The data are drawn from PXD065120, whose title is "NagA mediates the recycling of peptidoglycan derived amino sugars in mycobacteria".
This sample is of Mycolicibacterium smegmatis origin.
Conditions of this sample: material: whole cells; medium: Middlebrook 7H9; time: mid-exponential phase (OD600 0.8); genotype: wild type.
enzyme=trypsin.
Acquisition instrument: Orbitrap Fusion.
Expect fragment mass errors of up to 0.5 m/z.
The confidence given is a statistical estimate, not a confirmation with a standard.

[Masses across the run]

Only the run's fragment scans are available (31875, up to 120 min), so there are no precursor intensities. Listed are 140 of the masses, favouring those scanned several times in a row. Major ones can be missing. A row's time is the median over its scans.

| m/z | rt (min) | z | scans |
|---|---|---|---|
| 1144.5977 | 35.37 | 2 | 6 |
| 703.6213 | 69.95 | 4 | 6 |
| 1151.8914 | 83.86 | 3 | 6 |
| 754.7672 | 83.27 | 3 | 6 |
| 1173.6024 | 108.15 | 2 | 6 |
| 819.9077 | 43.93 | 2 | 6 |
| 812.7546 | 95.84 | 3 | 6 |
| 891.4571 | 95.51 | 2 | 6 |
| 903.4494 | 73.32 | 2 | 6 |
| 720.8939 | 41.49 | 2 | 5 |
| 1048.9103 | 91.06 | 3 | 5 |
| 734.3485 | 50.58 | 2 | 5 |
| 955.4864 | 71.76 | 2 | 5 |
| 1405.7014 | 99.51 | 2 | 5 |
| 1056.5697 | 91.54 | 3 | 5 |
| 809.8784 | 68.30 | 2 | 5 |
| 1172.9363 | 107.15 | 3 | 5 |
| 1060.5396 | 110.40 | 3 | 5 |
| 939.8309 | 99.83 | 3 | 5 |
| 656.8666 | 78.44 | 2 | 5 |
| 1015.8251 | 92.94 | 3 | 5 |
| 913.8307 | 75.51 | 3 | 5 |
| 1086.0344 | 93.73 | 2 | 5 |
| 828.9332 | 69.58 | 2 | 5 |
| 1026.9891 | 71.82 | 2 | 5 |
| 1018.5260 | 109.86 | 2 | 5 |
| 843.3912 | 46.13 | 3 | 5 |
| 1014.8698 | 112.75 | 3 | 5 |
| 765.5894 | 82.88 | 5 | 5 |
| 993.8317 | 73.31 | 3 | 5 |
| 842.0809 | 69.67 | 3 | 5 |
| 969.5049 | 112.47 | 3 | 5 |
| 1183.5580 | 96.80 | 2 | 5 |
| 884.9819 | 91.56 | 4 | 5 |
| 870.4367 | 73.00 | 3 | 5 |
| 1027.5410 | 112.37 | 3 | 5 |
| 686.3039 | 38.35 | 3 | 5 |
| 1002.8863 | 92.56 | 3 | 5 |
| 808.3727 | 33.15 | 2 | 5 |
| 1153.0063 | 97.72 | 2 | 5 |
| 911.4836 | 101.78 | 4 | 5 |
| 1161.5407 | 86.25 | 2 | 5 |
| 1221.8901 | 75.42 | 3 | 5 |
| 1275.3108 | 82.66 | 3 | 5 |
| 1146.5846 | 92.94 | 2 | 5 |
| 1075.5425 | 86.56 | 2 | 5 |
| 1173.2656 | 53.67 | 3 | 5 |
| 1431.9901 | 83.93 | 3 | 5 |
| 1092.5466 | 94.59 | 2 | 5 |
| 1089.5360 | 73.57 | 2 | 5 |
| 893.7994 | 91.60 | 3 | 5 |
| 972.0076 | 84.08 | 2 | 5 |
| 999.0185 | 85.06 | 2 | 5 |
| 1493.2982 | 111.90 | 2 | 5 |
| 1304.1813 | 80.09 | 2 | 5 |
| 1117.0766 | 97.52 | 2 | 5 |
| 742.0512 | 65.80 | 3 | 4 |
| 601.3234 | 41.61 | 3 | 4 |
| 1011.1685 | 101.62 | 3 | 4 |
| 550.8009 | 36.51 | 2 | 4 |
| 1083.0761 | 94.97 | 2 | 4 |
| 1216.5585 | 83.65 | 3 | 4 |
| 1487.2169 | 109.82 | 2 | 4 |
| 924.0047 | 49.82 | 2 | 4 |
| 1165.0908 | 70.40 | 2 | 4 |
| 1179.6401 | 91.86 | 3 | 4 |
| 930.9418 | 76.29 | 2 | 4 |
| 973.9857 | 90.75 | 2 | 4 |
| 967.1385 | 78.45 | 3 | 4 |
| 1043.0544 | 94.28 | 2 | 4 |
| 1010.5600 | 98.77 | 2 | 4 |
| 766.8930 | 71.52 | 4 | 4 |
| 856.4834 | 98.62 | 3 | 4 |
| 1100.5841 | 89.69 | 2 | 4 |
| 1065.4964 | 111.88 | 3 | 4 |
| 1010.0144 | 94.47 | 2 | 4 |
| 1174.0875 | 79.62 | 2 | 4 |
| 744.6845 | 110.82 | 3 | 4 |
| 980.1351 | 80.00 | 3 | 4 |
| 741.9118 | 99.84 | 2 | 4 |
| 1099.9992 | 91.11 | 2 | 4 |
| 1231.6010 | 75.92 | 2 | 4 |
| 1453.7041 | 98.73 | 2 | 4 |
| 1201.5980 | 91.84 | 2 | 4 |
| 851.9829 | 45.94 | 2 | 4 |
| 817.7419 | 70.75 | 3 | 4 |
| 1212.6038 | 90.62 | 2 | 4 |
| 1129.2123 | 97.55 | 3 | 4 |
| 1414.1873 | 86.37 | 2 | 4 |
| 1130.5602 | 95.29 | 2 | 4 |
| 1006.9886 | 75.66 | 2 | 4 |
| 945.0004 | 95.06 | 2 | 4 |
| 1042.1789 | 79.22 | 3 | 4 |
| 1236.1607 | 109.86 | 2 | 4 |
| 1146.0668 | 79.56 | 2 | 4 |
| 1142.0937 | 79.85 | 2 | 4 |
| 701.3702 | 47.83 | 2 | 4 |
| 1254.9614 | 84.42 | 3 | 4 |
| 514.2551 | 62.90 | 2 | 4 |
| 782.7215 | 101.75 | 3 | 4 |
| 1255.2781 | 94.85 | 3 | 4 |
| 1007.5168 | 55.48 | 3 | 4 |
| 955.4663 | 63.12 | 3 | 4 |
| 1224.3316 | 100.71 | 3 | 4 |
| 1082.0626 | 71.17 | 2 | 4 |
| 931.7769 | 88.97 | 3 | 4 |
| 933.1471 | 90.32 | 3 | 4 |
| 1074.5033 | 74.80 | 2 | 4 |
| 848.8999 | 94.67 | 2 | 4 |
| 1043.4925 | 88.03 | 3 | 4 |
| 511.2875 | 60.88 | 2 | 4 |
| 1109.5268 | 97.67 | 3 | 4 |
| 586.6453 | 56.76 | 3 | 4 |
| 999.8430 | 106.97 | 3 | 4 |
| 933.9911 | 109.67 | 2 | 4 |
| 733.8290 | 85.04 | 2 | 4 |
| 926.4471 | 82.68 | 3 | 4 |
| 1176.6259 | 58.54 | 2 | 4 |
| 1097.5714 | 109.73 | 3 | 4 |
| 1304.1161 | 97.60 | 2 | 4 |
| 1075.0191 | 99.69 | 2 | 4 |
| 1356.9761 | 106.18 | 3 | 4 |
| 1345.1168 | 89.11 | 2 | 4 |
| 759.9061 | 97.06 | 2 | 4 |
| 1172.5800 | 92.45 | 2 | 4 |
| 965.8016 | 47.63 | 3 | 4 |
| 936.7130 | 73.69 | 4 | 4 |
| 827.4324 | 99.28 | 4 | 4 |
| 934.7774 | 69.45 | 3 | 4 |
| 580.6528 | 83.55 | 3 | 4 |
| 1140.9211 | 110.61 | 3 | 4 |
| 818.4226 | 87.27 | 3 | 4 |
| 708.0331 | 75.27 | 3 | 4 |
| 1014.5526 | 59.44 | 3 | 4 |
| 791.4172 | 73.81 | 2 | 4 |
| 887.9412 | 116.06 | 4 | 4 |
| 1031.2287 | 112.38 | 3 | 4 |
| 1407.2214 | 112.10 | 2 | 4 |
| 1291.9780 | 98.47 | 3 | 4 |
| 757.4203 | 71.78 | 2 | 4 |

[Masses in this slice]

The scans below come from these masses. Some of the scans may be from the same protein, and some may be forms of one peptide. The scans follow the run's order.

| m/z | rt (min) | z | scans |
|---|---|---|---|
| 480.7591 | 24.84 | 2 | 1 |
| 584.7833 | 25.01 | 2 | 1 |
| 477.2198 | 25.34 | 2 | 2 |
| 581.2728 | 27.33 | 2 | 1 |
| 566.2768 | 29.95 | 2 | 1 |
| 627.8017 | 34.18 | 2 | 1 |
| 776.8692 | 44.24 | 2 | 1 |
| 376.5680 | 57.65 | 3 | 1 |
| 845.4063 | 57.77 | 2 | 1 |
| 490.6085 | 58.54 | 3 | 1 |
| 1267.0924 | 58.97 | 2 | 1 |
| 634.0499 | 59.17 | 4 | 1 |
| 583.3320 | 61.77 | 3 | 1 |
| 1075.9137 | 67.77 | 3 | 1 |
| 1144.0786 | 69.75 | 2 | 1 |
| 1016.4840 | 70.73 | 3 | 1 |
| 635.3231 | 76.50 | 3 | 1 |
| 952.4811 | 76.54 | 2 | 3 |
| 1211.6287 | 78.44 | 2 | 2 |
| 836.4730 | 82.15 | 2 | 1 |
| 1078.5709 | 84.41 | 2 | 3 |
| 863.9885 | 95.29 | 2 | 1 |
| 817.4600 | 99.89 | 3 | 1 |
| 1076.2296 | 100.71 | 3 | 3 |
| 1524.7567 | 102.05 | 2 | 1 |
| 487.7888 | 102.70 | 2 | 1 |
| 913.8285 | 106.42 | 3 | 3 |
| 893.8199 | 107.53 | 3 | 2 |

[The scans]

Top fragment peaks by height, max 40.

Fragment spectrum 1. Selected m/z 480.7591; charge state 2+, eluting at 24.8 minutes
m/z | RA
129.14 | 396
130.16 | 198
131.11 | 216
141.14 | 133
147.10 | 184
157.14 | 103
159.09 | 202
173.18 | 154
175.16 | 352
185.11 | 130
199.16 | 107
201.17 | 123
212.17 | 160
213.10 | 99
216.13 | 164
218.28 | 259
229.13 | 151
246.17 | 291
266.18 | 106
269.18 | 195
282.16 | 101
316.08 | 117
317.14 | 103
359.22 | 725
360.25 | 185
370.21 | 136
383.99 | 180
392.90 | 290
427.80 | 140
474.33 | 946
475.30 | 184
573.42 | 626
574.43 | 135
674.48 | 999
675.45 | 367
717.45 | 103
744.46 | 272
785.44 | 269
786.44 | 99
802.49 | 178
Explained peaks: a2 at 131.11 | b2-H2O at 141.14 | y1-H2O at 157.14 | b2 at 159.09 | y1 at 175.16 | y2-NH3 at 229.13 | y2 at 246.17 | b3-H2O at 269.18 | y3 at 359.22 | y3 M+1 at 360.25 | b4-H2O at 370.21 | y4 at 474.33 | y4 M+1 at 475.30 | y5 at 573.42 | y5 M+1 at 574.43 | y6 at 674.48 | y6 M+1 at 675.45 | y7-NH3 at 785.44 | y7 at 802.49
Proposed peptides:
1. ASQTVDIAR (prob. 99%)
Source protein: DNA gyrase subunit A (gyrA, P48354)

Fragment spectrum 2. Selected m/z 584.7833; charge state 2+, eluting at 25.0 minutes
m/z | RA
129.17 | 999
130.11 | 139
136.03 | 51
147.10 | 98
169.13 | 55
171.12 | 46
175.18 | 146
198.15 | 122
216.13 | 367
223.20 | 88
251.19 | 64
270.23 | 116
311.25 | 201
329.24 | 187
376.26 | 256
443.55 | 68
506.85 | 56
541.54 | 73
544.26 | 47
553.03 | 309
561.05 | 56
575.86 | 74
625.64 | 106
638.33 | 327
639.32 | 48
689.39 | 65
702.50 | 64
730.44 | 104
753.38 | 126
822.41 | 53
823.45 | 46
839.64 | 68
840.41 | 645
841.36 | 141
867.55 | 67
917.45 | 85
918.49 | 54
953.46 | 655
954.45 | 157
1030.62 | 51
Explained peaks: y1 at 175.18 | b2-H2O at 198.15 | b2 at 216.13 | b3-H2O at 311.25 | b3 at 329.24 | y3 at 376.26 | y9^2+ at 541.54 | precursor-H2O^2+ at 575.86 | y5 at 638.33 | y5 M+1 at 639.32 | y6 at 753.38 | y7-H2O at 822.41 | y7 at 840.41 | y7 M+1 at 841.36 | y8 at 953.46 | y8 M+1 at 954.45
Proposed peptides:
1. SKLSDFDSNR (prob. 99%)
Source protein: DNA gyrase subunit A (gyrA, P48354)

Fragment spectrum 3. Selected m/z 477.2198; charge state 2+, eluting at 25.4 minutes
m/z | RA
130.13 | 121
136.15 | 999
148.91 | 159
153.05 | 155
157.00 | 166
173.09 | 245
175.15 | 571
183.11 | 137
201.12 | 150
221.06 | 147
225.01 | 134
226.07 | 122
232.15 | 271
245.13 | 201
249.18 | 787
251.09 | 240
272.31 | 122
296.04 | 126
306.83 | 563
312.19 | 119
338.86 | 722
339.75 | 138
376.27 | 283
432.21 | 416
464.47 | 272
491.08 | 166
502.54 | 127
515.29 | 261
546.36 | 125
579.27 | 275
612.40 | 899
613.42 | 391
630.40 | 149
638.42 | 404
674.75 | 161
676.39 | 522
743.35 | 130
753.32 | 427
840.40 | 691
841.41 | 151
Against scan 2, the neutral mass is about 215.13 Da lighter. Recurring here: that scan's y1, y3, y5, y6 and y7.
Explained peaks: a2 at 173.09 | y1 at 175.15 | b2-H2O at 183.11 | b2 at 201.12 | y3 at 376.27 | y5 at 638.42 | y6 at 753.32 | y7 at 840.40 | y7 M+1 at 841.41
Proposed peptides:
1. LSDFDSNR (prob. 99%)
Source protein: DNA gyrase subunit A (gyrA, P48354)

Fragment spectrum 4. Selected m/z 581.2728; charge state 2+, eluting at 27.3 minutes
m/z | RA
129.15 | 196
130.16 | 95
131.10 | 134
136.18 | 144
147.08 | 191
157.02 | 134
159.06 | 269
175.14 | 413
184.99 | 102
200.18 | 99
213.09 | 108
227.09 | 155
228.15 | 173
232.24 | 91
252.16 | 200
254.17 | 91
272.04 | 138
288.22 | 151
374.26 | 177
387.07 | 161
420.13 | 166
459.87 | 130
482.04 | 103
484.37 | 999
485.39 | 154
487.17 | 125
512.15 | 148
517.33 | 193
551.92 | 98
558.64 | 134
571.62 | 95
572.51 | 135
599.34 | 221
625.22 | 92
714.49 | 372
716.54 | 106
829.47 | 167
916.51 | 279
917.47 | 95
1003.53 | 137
Explained peaks: a2 at 131.10 | b2 at 159.06 | y1 at 175.14 | b3-H2O at 228.15 | y2 at 288.22 | y4 at 484.37 | y4 M+1 at 485.39 | precursor-H2O^2+ at 572.51 | y5 at 599.34 | y6 at 714.49 | y7 at 829.47 | y8 at 916.51 | y8 M+1 at 917.47 | y9 at 1003.53
Proposed peptides:
1. ASSSDDDPVLR (prob. 99%)
Source protein: Cell division control protein Cdc48 (MSMEG_0858, A0QQS4)

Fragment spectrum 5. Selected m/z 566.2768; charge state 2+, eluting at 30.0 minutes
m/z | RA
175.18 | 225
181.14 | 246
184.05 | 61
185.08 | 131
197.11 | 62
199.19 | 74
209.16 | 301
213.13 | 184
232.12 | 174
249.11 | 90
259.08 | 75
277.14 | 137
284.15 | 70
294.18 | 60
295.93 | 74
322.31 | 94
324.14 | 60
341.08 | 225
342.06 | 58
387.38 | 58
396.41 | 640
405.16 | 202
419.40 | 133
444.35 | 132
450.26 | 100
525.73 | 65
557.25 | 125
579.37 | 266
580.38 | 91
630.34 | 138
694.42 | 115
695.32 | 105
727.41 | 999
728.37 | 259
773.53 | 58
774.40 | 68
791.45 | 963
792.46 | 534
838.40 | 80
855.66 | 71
Explained peaks: y1 at 175.18 | y2 at 232.12 | a2 at 249.11 | b2-H2O at 259.08 | b2 at 277.14 | b3 at 405.16 | y8-H2O^2+ at 419.40 | y4 at 444.35 | precursor-H2O^2+ at 557.25 | y6 at 630.34 | y7 at 727.41 | y7 M+1 at 728.37 | y8-NH3 at 838.40
Proposed peptides:
1. M[+15.9949]EQPGELVGR (prob. 99%)
Source protein: Molybdopterin biosynthesis protein (MSMEG_5485, A0R3I5)

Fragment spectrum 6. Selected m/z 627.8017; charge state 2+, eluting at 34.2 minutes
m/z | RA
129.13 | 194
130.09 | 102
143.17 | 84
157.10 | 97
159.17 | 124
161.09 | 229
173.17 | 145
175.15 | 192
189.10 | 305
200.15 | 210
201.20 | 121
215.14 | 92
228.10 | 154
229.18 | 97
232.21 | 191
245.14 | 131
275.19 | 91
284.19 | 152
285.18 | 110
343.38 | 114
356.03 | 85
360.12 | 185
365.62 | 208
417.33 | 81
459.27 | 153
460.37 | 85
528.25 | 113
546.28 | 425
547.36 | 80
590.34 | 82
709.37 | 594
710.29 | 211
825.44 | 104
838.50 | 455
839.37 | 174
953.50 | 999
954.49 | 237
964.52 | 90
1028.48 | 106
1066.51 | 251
Explained peaks: y1-H2O at 157.10 | a2 at 161.09 | y1 at 175.15 | b2 at 189.10 | y2-NH3 at 215.14 | y2 at 232.21 | b3-H2O at 284.19 | y3 at 360.12 | b4 at 417.33 | y4 at 459.27 | b5-H2O at 528.25 | y5 at 546.28 | y5 M+1 at 547.36 | y6 at 709.37 | y6 M+1 at 710.29 | y7 at 838.50 | y7 M+1 at 839.37 | y8 at 953.50 | y8 M+1 at 954.49 | y9 at 1066.51
Proposed peptides:
1. TSIDEYSVQGR (prob. 99%)
Source protein: DNA gyrase subunit A (gyrA, P48354)

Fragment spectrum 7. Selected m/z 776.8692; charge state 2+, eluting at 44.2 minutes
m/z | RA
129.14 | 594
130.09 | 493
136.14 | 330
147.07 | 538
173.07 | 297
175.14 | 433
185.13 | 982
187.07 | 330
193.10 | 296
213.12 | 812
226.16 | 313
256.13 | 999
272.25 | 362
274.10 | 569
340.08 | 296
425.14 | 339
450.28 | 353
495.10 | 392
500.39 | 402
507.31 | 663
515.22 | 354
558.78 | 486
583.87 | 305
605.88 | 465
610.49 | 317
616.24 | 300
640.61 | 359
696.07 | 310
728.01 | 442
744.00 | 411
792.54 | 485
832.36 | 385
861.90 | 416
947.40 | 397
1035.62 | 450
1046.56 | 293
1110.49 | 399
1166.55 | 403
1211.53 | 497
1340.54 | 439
Explained peaks: y1-H2O at 129.14 | y1 at 147.07 | b3-H2O at 256.13 | b3 at 274.10 | y4 at 450.28 | y5 at 507.31 | y10^2+ at 583.87 | y11^2+ at 640.61 | y7 at 792.54 | b8 at 947.40 | y9 at 1035.62 | b9 at 1046.56 | y10 at 1166.55
Proposed peptides:
1. GSELMDKWVGSSEK (prob. 99%)
Source protein: Cell division control protein Cdc48 (MSMEG_0858, A0QQS4)

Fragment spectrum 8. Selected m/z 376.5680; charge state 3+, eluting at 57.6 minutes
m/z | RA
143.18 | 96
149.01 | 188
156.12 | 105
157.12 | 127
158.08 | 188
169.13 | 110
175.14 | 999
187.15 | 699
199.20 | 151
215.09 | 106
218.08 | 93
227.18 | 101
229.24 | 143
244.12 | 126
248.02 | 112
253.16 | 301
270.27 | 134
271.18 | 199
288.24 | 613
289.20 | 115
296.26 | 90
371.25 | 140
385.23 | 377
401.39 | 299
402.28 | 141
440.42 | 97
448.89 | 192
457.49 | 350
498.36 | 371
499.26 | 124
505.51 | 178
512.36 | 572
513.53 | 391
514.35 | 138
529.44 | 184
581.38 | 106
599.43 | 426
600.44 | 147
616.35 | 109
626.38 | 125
Explained peaks: y1-H2O at 157.12 | y1 at 175.14 | a2 at 187.15 | b2 at 215.09 | y2-H2O at 270.27 | y2-NH3 at 271.18 | y2 at 288.24 | b3 at 371.25 | y3 at 401.39 | y7^2+ at 457.49 | y4 at 529.44 | b5-H2O at 581.38 | b5 at 599.43 | b5 M+1 at 600.44
Proposed peptides:
1. TLRLDQLIR (prob. 99%)
Source protein: DNA gyrase subunit A (gyrA, P48354)

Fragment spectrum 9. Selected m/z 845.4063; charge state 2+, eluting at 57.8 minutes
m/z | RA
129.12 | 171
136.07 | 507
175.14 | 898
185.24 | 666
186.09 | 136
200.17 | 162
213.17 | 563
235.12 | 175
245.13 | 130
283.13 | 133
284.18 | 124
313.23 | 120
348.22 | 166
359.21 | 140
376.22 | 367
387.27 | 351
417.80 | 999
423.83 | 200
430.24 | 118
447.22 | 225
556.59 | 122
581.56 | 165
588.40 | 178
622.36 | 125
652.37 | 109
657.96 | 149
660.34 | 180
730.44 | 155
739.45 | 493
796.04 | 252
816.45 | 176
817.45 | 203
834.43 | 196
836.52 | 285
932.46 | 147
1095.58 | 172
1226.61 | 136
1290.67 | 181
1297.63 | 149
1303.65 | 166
Explained peaks: imm(Y) at 136.07 | y1 at 175.14 | a2 at 185.24 | b2 at 213.17 | a3 at 348.22 | b3-NH3 at 359.21 | b3 at 376.22 | y3 at 387.27 | y7^2+ at 417.80 | b4-NH3 at 430.24 | b4 at 447.22 | y10^2+ at 622.36 | b11^2+ at 652.37 | y11^2+ at 657.96 | y6-NH3 or y12-H2O^2+ at 730.44 | y12^2+ at 739.45 | y13^2+ at 796.04 | y7-H2O at 816.45 | y7-NH3 at 817.45 | y7 at 834.43 | precursor-H2O^2+ at 836.52 | y8-NH3 at 932.46 | y9-NH3 at 1095.58 | y10-NH3 at 1226.61 | y11-NH3 at 1297.63 | b11 at 1303.65
Proposed peptides:
1. VLYAMYDSGFRPDR (prob. 99%)
Source protein: DNA gyrase subunit A (gyrA, P48354)

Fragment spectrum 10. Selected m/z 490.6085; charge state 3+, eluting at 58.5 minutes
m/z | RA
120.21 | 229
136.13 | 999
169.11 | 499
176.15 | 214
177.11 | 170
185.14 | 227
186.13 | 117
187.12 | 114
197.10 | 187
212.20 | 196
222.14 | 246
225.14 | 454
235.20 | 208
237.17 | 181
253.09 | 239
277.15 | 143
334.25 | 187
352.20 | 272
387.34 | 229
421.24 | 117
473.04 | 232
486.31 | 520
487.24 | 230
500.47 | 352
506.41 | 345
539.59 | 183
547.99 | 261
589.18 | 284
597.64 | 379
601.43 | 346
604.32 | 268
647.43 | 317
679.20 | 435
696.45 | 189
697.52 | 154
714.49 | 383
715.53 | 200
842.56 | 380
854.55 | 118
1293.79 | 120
Explained peaks: imm(Y) at 136.13 | b2 at 277.15 | y3 at 387.34 | y4 at 486.31 | y4 M+1 at 487.24 | y9^2+ at 547.99 | y10^2+ at 597.64 | y5 at 601.43 | y11^2+ at 679.20 | y6-H2O at 696.45 | y6 at 714.49 | y6 M+1 at 715.53 | y7 at 842.56
Proposed peptides:
1. LYVDHQLDVIVR (prob. 99%)
Source protein: DNA gyrase subunit A (gyrA, P48354)

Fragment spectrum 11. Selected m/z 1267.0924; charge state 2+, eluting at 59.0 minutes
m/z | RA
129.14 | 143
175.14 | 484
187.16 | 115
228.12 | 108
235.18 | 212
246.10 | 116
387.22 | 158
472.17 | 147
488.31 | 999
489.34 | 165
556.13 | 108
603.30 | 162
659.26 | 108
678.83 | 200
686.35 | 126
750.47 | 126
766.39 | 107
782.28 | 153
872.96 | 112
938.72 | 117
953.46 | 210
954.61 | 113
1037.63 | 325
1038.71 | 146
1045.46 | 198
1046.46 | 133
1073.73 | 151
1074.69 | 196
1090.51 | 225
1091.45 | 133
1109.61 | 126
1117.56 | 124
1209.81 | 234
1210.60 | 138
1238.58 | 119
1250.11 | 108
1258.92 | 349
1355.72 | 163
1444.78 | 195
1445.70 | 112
Explained peaks: y1 at 175.14 | b2 at 187.16 | b4 or y3 at 387.22 | y4 or b5 at 488.31 | y5 at 603.30 | b7-NH3 at 659.26 | y6 at 766.39 | b9 at 953.46 | b9 M+1 at 954.61 | y9 at 1037.63 | y9 M+1 at 1038.71 | b10 at 1090.51 | b10 M+1 at 1091.45 | y11 at 1209.81
Proposed peptides:
1. SVAETMGNYHPHGDASIYDTLVR (prob. 99%)
Source protein: DNA gyrase subunit A (gyrA, P48354)

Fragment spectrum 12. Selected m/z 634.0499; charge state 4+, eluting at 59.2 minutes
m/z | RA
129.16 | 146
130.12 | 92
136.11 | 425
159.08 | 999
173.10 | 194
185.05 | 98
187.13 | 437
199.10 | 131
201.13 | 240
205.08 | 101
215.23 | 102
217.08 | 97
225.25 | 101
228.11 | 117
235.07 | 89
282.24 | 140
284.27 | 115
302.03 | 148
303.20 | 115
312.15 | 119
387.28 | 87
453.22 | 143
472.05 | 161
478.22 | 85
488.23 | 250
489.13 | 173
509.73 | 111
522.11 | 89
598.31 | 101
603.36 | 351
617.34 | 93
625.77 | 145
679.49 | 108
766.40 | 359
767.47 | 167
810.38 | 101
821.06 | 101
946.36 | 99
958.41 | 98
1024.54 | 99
The same neutral mass as scan 11, in a different charge state and at about the same time. Shared peaks include that scan's b2, y5 and y6.
Explained peaks: imm(Y) at 136.11 | a2 at 159.08 | b2 at 187.13 | y3 at 387.28 | b5 or y4 at 488.23 | y5 at 603.36 | y6 at 766.40 | y6 M+1 at 767.47 | y17^2+ at 958.41
Proposed peptides:
1. SVAETMGNYHPHGDASIYDTLVR (prob. 90%)
Source protein: DNA gyrase subunit A (gyrA, P48354)

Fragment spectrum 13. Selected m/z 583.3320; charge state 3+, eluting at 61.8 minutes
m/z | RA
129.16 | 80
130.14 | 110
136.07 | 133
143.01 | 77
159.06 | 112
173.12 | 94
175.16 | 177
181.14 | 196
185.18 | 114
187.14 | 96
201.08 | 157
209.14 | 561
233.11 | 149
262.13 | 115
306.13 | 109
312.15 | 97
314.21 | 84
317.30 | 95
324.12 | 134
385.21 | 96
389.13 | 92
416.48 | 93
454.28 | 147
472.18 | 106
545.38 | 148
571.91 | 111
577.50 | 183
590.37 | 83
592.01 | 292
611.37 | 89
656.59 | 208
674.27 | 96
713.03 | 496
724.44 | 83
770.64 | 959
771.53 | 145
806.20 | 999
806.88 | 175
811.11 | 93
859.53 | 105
Explained peaks: y1 at 175.16 | a2 at 181.14 | b2 at 209.14 | y2 at 262.13 | b3-H2O at 306.13 | b6^2+ at 312.15 | b3 at 324.12 | y4-H2O at 454.28 | y4 at 472.18 | precursor-H2O^3+ at 577.50 | y11^2+ at 592.01 | y5-NH3 at 611.37 | y12^2+ at 656.59 | y13^2+ at 713.03 | y6-NH3 at 724.44 | y14^2+ at 770.64 | y15^2+ at 806.20
Proposed peptides:
1. HADLEGALTVIRPLSR (prob. 99%)
Source protein: Cell division control protein Cdc48 (MSMEG_0858, A0QQS4)

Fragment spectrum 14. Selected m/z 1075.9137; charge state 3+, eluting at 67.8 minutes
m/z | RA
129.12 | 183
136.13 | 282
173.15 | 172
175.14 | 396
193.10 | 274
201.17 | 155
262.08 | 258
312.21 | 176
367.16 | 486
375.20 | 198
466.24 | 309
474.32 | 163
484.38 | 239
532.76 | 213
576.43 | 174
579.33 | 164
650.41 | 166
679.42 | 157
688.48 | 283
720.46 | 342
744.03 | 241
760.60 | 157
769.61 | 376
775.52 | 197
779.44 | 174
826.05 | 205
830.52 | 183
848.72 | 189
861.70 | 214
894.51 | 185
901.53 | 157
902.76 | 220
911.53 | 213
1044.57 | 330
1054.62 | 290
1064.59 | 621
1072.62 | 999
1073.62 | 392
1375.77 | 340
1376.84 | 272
Explained peaks: y1-H2O or b3^2+ at 129.12 | y2 at 262.08 | y3 at 375.20 | y4 at 474.32 | y9^2+ at 484.38 | y10^2+ at 532.76 | a6 at 579.33 | y13^2+ at 688.48 | b7 at 720.46 | b16-H2O^2+ at 760.60 | b16^2+ at 769.61 | b17^2+ at 826.05 | y8 at 830.52 | b18^2+ at 861.70 | y17^2+ at 894.51 | a11 at 1044.57 | b11-H2O at 1054.62 | y10 at 1064.59 | b11 at 1072.62 | b11 M+1 at 1073.62 | y13 at 1375.77
Proposed peptides:
1. AANPRPLPPGTPPGDVIAEPLTPHAGEVVIDK (prob. 90%)
Source protein: Isochorismatase hydrolase (MSMEI_4027, I7FGE6)

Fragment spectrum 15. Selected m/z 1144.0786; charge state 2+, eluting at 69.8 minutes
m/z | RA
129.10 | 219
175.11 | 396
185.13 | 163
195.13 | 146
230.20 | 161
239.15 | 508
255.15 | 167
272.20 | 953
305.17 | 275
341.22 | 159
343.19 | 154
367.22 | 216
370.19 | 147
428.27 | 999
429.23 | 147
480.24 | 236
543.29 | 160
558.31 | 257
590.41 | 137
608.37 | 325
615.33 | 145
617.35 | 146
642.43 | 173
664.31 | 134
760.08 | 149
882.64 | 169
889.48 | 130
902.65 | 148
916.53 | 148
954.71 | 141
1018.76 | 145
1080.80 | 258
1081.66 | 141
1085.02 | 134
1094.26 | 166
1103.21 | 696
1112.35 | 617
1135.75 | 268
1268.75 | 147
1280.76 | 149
Explained peaks: y1 at 175.11 | b2 at 239.15 | y2-NH3 at 255.15 | y2 at 272.20 | b3 at 367.22 | y4 at 428.27 | y4 M+1 at 429.23 | b4 at 480.24 | y5 at 543.29 | b5-H2O at 590.41 | b5 at 608.37 | y6 at 642.43
Proposed peptides:
1. HTQLQTSFGANM[+15.9949]LSIVDGVPR (prob. 90%)
Source protein: DNA gyrase subunit A (gyrA, P48354)

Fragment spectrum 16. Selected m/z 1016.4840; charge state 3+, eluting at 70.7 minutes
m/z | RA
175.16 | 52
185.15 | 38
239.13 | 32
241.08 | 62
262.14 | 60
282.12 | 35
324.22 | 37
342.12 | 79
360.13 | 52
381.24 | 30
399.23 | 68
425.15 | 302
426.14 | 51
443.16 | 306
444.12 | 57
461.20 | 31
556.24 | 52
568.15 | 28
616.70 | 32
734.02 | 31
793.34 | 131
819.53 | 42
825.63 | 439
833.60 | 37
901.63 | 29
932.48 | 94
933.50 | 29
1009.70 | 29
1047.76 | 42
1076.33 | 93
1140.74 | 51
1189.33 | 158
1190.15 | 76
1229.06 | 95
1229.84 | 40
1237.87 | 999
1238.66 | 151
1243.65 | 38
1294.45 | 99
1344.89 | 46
Explained peaks: y1 at 175.16 | b2-H2O at 241.08 | y4^2+ at 282.12 | b3-H2O at 342.12 | b3 at 360.13 | b4-H2O at 443.16 | b4-H2O M+1 at 444.12 | b4 at 461.20 | b5-H2O at 556.24 | y20^3+ at 793.34 | y21^3+ at 825.63 | y7 at 932.48 | y7 M+1 at 933.50 | y17^2+ at 1047.76 | y18^2+ at 1076.33 | y19^2+ at 1140.74 | y20^2+ at 1189.33 | y21-NH3^2+ or y21-H2O^2+ at 1229.06 | y21^2+ at 1237.87 | y10 at 1243.65 | y22^2+ at 1294.45 | y23^2+ at 1344.89
Proposed peptides:
1. [+42.0106]-TDTTLPPEGEAHDRIEPVDIQQEMQR (prob. 90%)
Source protein: DNA gyrase subunit A (gyrA, P48354)

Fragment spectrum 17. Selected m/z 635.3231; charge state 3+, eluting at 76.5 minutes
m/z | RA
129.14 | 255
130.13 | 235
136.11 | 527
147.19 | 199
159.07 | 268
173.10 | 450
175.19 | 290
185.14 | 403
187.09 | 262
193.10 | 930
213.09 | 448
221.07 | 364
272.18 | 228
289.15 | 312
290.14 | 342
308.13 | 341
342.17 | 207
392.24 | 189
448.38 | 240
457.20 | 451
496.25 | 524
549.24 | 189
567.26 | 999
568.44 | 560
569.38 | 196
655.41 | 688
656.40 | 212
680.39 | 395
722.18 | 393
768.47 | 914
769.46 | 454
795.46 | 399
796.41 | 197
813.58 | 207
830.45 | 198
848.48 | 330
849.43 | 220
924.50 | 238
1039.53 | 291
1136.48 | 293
Explained peaks: imm(W) at 159.07 | y1 at 175.19 | y3-NH3 at 392.24 | y4 at 496.25 | y5-H2O at 549.24 | y5 at 567.26 | b6 at 655.41 | b6 M+1 at 656.40 | y6 at 680.39 | b7 at 768.47 | b7 M+1 at 769.46 | y7 at 795.46 | y7 M+1 at 796.41 | y8 at 924.50 | y9 at 1039.53 | y10 at 1136.48
Proposed peptides:
1. KPWSGVIPDEDLASFSR (prob. 99%)
Source protein: Isochorismatase hydrolase (MSMEI_4027, I7FGE6)

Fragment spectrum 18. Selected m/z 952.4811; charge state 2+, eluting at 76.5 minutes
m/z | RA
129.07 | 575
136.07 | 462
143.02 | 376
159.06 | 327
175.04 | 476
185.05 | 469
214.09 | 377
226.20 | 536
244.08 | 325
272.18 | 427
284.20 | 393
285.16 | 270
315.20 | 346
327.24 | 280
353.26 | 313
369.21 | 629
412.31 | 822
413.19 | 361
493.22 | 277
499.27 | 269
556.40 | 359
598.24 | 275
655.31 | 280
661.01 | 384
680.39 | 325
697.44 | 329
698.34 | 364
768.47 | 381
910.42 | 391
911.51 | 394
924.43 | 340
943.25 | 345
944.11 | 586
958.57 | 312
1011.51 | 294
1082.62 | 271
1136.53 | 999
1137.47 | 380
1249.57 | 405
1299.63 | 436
The same neutral mass as scan 17, in a different charge state and at about the same time. Shared peaks include that scan's b6, b7, y1, y6, y8 and y10.
Explained peaks: imm(W) at 159.06 | y1 at 175.04 | b2 at 226.20 | b3 at 412.31 | b4 at 499.27 | b5 at 556.40 | b6 at 655.31 | y6 at 680.39 | b7 at 768.47 | y8 at 924.43 | precursor-H2O^2+ at 943.25 | y10 at 1136.53 | y10 M+1 at 1137.47 | y11 at 1249.57
Proposed peptides:
1. KPWSGVIPDEDLASFSR (prob. 99%)
Source protein: Isochorismatase hydrolase (MSMEI_4027, I7FGE6)

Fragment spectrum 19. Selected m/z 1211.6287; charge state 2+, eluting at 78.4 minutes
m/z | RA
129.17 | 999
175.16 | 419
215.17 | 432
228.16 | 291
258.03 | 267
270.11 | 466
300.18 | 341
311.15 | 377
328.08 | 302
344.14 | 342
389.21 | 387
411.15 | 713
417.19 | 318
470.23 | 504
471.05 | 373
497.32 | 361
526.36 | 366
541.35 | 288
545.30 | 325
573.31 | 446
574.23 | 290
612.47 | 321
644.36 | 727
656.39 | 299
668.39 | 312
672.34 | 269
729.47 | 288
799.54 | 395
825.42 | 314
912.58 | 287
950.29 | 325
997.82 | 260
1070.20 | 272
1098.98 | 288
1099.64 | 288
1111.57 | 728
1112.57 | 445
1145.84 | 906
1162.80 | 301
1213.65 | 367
Explained peaks: y1-H2O at 129.17 | b2 at 228.16 | y3 at 411.15 | b5 at 497.32 | y4 at 526.36 | b11-H2O^2+ at 541.35 | b6 at 644.36 | b13^2+ at 656.39 | b16^2+ at 799.54 | y7 at 825.42 | b9-NH3 at 912.58 | b11 at 1099.64 | y10 at 1111.57 | y10 M+1 at 1112.57
Proposed peptides:
1. VKGPDFPTSGLIVGTQGIEDTYK (prob. 90%)
Source protein: DNA gyrase subunit A (gyrA, P48354)

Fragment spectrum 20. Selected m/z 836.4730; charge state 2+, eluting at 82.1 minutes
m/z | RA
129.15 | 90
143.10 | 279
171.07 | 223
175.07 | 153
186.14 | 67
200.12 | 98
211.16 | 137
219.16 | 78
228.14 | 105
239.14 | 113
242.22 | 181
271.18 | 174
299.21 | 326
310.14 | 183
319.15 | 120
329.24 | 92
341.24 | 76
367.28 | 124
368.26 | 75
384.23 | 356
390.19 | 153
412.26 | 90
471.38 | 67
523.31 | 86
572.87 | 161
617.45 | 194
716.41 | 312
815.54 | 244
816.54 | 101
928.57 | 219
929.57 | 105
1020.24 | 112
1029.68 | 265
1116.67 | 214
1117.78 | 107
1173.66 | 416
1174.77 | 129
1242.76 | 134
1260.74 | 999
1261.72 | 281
Explained peaks: a2 at 143.10 | b2 at 171.07 | y1 at 175.07 | b3 at 242.22 | a4 at 271.18 | b4 at 299.21 | y3 at 319.15 | a5 at 384.23 | y4 at 390.19 | b5 at 412.26 | a6 at 471.38 | y6 at 617.45 | y7 at 716.41 | y8 at 815.54 | y8 M+1 at 816.54 | y9 at 928.57 | y9 M+1 at 929.57 | y10 at 1029.68 | y11 at 1116.67 | y11 M+1 at 1117.78 | y12 at 1173.66 | y12 M+1 at 1174.77 | y13-H2O at 1242.76 | y13 at 1260.74 | y13 M+1 at 1261.72
Proposed peptides:
1. GLAGISGSTLVVNIAGSR (prob. 99%)
Source protein: Molybdopterin biosynthesis protein (MSMEG_5485, A0R3I5)

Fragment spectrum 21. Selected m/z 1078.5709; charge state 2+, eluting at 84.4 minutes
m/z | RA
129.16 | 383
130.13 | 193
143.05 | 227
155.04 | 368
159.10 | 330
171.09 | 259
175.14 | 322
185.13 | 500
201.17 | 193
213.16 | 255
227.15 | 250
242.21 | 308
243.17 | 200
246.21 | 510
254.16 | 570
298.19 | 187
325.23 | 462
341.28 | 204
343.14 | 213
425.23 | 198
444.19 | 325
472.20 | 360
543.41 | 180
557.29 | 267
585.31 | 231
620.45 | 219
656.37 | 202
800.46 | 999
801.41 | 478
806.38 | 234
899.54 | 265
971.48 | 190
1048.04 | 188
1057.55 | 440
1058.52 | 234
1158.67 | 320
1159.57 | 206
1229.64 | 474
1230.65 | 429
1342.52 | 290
Explained peaks: a2 at 143.05 | b2 at 171.09 | y1 at 175.14 | b3 at 242.21 | y2 at 246.21 | b4-H2O at 325.23 | b4 at 343.14 | y5-NH3 at 557.29 | y7 at 800.46 | y7 M+1 at 801.41 | y8 at 899.54 | y10 at 1057.55 | y10 M+1 at 1058.52 | y11 at 1158.67 | y11 M+1 at 1159.57 | y12 at 1229.64 | y12 M+1 at 1230.65
Proposed peptides:
1. AVATPGVAFIATSAVPENVDAR (prob. 99%)
Source protein: Cell division control protein Cdc48 (MSMEG_0858, A0QQS4)

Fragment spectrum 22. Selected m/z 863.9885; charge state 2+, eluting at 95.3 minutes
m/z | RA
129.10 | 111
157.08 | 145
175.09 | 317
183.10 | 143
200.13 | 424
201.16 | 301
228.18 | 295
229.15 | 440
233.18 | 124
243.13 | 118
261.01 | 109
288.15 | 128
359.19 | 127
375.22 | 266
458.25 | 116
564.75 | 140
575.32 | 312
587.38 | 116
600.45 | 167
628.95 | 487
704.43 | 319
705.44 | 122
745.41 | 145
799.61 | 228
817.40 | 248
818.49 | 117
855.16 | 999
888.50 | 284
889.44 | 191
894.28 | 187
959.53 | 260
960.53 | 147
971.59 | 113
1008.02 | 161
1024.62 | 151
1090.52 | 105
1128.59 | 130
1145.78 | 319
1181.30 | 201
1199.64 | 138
Explained peaks: y1-H2O at 157.08 | y1 at 175.09 | b2 at 243.13 | y2 at 288.15 | y3 at 359.19 | y5 at 575.32 | y11^2+ at 628.95 | y7 at 745.41 | y14^2+ at 799.61 | precursor-H2O^2+ at 855.16 | y9 at 971.59
Proposed peptides:
1. ELLDRELLGISEALR (prob. 99%)
Source protein: Molybdopterin biosynthesis protein (MSMEG_5485, A0R3I5)

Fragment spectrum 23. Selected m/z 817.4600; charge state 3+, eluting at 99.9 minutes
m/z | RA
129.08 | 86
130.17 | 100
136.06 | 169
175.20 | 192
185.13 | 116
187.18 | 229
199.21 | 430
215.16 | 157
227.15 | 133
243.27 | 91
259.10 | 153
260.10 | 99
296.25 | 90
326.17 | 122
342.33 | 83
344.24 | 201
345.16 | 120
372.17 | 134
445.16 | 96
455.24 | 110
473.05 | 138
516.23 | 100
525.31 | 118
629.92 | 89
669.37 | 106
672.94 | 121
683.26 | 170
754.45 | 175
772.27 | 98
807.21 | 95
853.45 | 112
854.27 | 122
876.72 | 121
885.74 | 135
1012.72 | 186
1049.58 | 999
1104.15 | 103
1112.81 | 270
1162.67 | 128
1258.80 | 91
Explained peaks: y1-H2O at 129.08 | y1-NH3 at 130.17 | imm(Y) at 136.06 | a2 at 199.21 | b2 at 227.15 | b3-H2O at 296.25 | y7^2+ at 342.33 | y7 at 683.26 | y8 at 754.45 | y9 at 853.45 | y19^2+ at 1012.72 | y21^2+ at 1112.81
Proposed peptides:
1. LLSLNVVRPDTYLLVATSGGYAK (prob. 60%)
Source protein: DNA gyrase subunit A (gyrA, P48354), if the peptide is right

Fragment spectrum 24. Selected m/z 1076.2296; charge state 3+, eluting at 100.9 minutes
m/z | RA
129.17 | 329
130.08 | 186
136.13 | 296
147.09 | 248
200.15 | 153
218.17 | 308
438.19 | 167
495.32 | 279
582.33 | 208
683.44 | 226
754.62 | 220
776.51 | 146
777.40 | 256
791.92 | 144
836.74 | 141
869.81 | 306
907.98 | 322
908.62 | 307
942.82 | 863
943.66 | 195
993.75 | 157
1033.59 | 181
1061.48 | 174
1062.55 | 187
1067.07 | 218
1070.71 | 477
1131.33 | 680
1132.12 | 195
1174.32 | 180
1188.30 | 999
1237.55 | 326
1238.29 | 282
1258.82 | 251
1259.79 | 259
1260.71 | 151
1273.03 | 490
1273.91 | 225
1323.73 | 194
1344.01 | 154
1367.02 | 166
Explained peaks: y1-H2O at 129.17 | imm(Y) at 136.13 | y1 at 147.09 | y2-H2O at 200.15 | y2 at 218.17 | y4 at 438.19 | y5 at 495.32 | y6 at 582.33 | y7 at 683.44 | b19^3+ or y8 at 754.62 | b6 at 777.40 | b14^2+ at 836.74 | y24^3+ at 869.81 | y25^3+ at 907.98 | b16^2+ at 942.82 | a9 or y11-NH3 at 1062.55 | b19^2+ at 1131.33 | b21^2+ at 1237.55 | b22^2+ at 1273.03 | b24^2+ at 1367.02
Proposed peptides:
1. FNEDDRLLSLNVVRPDTYLLVATSGGYAK (prob. 90%)
Source protein: DNA gyrase subunit A (gyrA, P48354)

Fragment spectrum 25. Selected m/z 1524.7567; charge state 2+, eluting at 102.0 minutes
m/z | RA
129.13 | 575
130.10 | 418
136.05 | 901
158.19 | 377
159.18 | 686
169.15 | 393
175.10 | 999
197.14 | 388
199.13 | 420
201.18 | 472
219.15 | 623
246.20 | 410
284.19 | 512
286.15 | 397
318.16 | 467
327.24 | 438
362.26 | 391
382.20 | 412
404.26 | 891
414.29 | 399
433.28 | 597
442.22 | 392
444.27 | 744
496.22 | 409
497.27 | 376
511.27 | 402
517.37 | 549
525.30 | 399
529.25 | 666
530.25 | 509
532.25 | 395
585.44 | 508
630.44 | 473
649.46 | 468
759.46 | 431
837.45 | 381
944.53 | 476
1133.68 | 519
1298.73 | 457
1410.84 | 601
Explained peaks: imm(Y) at 136.05 | imm(W) at 159.18 | y1 at 175.10 | b2-H2O at 201.18 | b2 at 219.15 | y2 at 246.20 | b3 at 318.16 | y4 at 404.26 | b4 at 433.28 | y5 at 517.37 | y6 at 630.44 | y7 at 759.46 | y9 at 944.53 | y14 at 1410.84
Proposed peptides:
1. AFVDSTYPTGWSPTGAPAVQANAELLSAAR (prob. 90%)
Source protein: Isochorismatase hydrolase (MSMEI_4027, I7FGE6)

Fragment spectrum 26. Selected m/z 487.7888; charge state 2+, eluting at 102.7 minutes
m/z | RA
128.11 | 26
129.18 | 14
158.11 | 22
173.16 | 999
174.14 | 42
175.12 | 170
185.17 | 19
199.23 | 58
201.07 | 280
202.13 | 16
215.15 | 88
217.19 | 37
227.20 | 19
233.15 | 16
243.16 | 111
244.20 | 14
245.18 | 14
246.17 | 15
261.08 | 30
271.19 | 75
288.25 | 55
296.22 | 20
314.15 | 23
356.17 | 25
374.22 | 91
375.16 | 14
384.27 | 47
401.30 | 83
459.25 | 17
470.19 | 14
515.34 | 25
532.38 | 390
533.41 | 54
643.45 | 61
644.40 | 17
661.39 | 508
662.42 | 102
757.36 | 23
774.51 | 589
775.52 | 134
Explained peaks: y1-NH3 at 158.11 | a2 at 173.16 | y1 at 175.12 | b2 at 201.07 | y2-NH3 at 271.19 | y2 at 288.25 | b3-H2O at 296.22 | b3 at 314.15 | y3-NH3 at 384.27 | y3 at 401.30 | y4-NH3 at 515.34 | y4 at 532.38 | y4 M+1 at 533.41 | y5-H2O at 643.45 | y5 at 661.39 | y5 M+1 at 662.42 | y6-NH3 at 757.36 | y6 at 774.51 | y6 M+1 at 775.52
Proposed peptides:
1. SLLEMLLR (prob. 99%)
Source protein: Cell division control protein Cdc48 (MSMEG_0858, A0QQS4)

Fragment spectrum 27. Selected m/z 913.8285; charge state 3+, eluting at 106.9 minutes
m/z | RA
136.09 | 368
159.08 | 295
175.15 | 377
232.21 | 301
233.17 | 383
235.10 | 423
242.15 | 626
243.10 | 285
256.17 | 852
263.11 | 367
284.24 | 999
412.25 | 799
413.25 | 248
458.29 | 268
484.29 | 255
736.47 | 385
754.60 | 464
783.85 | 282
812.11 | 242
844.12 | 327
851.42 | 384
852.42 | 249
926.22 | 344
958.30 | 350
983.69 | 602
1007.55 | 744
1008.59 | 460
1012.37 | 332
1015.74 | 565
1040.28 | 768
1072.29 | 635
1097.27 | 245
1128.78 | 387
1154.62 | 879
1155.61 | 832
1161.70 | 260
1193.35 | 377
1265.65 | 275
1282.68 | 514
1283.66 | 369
Explained peaks: y1 at 175.15 | b3 at 242.15 | b5 at 484.29 | y14^2+ at 844.12 | y16^2+ at 958.30 | y17^2+ at 1015.74 | y18^2+ at 1072.29 | y19^2+ at 1128.78 | y20^2+ at 1193.35
Proposed peptides:
1. AGLIELLDIDDIQAQAILDM[+15.9949]QLRR (prob. 90%)
Source protein: DNA gyrase subunit A (gyrA, P48354)

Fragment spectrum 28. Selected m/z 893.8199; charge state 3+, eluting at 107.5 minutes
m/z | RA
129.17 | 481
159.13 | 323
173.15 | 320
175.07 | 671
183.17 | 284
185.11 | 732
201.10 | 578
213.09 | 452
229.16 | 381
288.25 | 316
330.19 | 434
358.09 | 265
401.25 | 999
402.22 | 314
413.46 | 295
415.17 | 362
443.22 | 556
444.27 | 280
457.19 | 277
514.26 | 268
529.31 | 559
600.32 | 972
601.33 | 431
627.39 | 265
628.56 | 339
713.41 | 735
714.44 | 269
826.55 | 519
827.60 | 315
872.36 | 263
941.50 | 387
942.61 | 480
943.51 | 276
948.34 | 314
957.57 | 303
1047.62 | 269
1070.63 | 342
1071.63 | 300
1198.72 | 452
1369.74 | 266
Explained peaks: y1 at 175.07 | a2 at 185.11 | y3^2+ at 201.10 | b2 at 213.09 | y3 at 401.25 | y3 M+1 at 402.22 | b4 at 443.22 | y12^3+ at 457.19 | y4 at 529.31 | y5 at 600.32 | y5 M+1 at 601.33 | b6 at 627.39 | y6 at 713.41 | y6 M+1 at 714.44 | y7 at 826.55 | y7 M+1 at 827.60 | y8 at 941.50 | y9 at 1070.63 | y12 at 1369.74
Proposed peptides:
1. IVDDLAKIEAEIADLEDILAKPER (prob. 99%)
Source protein: DNA gyrase subunit A (gyrA, P48354)

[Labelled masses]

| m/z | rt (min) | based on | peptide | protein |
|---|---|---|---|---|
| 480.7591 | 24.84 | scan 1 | ASQTVDIAR | gyrA |
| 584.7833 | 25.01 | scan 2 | SKLSDFDSNR | gyrA |
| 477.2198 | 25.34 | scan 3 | LSDFDSNR | gyrA |
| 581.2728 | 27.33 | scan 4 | ASSSDDDPVLR | Cell division control protein Cdc48 (A0QQS4) |
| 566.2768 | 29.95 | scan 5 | M[+15.9949]EQPGELVGR | Molybdopterin biosynthesis protein (A0R3I5) |
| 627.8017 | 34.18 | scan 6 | TSIDEYSVQGR | gyrA |
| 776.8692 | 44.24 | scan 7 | GSELMDKWVGSSEK | Cell division control protein Cdc48 (A0QQS4) |
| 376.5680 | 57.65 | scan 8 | TLRLDQLIR | gyrA |
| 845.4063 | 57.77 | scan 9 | VLYAMYDSGFRPDR | gyrA |
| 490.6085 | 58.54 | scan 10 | LYVDHQLDVIVR | gyrA |
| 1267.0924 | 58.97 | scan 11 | SVAETMGNYHPHGDASIYDTLVR | gyrA |
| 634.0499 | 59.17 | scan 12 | SVAETMGNYHPHGDASIYDTLVR | gyrA |
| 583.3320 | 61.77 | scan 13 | HADLEGALTVIRPLSR | Cell division control protein Cdc48 (A0QQS4) |
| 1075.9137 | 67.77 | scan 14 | AANPRPLPPGTPPGDVIAEPLTPHAGEVVIDK | Isochorismatase hydrolase (I7FGE6) |
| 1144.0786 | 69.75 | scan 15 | HTQLQTSFGANM[+15.9949]LSIVDGVPR | gyrA |
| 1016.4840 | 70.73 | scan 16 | [+42.0106]-TDTTLPPEGEAHDRIEPVDIQQEMQR | gyrA |
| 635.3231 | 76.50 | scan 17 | KPWSGVIPDEDLASFSR | Isochorismatase hydrolase (I7FGE6) |
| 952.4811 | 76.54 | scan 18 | KPWSGVIPDEDLASFSR | Isochorismatase hydrolase (I7FGE6) |
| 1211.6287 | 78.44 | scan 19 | VKGPDFPTSGLIVGTQGIEDTYK | gyrA |
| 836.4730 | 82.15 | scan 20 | GLAGISGSTLVVNIAGSR | Molybdopterin biosynthesis protein (A0R3I5) |
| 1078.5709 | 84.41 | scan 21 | AVATPGVAFIATSAVPENVDAR | Cell division control protein Cdc48 (A0QQS4) |
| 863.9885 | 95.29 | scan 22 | ELLDRELLGISEALR | Molybdopterin biosynthesis protein (A0R3I5) |
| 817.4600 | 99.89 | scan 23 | LLSLNVVRPDTYLLVATSGGYAK (uncertain) | gyrA, if the peptide is right |
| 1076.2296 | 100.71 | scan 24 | FNEDDRLLSLNVVRPDTYLLVATSGGYAK | gyrA |
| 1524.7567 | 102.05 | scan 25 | AFVDSTYPTGWSPTGAPAVQANAELLSAAR | Isochorismatase hydrolase (I7FGE6) |
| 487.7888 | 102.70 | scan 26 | SLLEMLLR | Cell division control protein Cdc48 (A0QQS4) |
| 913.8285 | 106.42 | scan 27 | AGLIELLDIDDIQAQAILDM[+15.9949]QLRR | gyrA |
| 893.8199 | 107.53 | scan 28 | IVDDLAKIEAEIADLEDILAKPER | gyrA |

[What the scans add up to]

- Scans 1, 2, 3, 6, 8, 9, 10, 11, 12, 15, 16, 19, 24, 27 and 28: 14 peptides of DNA gyrase subunit A (gyrA, P48354). These scans cover residues 2-27, 56-69, 77-99, 224-246, 335-376, 411-443, 452-475, 636-645, 706-734 and 736-746 of its 842 residues. Scan 23 may belong here too.
- Scans 4, 7, 13, 21 and 26: 5 peptides of Cell division control protein Cdc48 (MSMEG_0858, A0QQS4). These scans cover residues 355-376, 399-406, 445-471 and 552-565 of its 745 residues.
- Scans 5, 20 and 22: 3 peptides of Molybdopterin biosynthesis protein (MSMEG_5485, A0R3I5). These scans cover residues 15-24, 105-119 and 135-152 of its 178 residues.
- Scans 14, 17, 18 and 25: 3 peptides of Isochorismatase hydrolase (MSMEI_4027, I7FGE6). These scans cover residues 20-36, 61-90 and 120-151 of its 252 residues.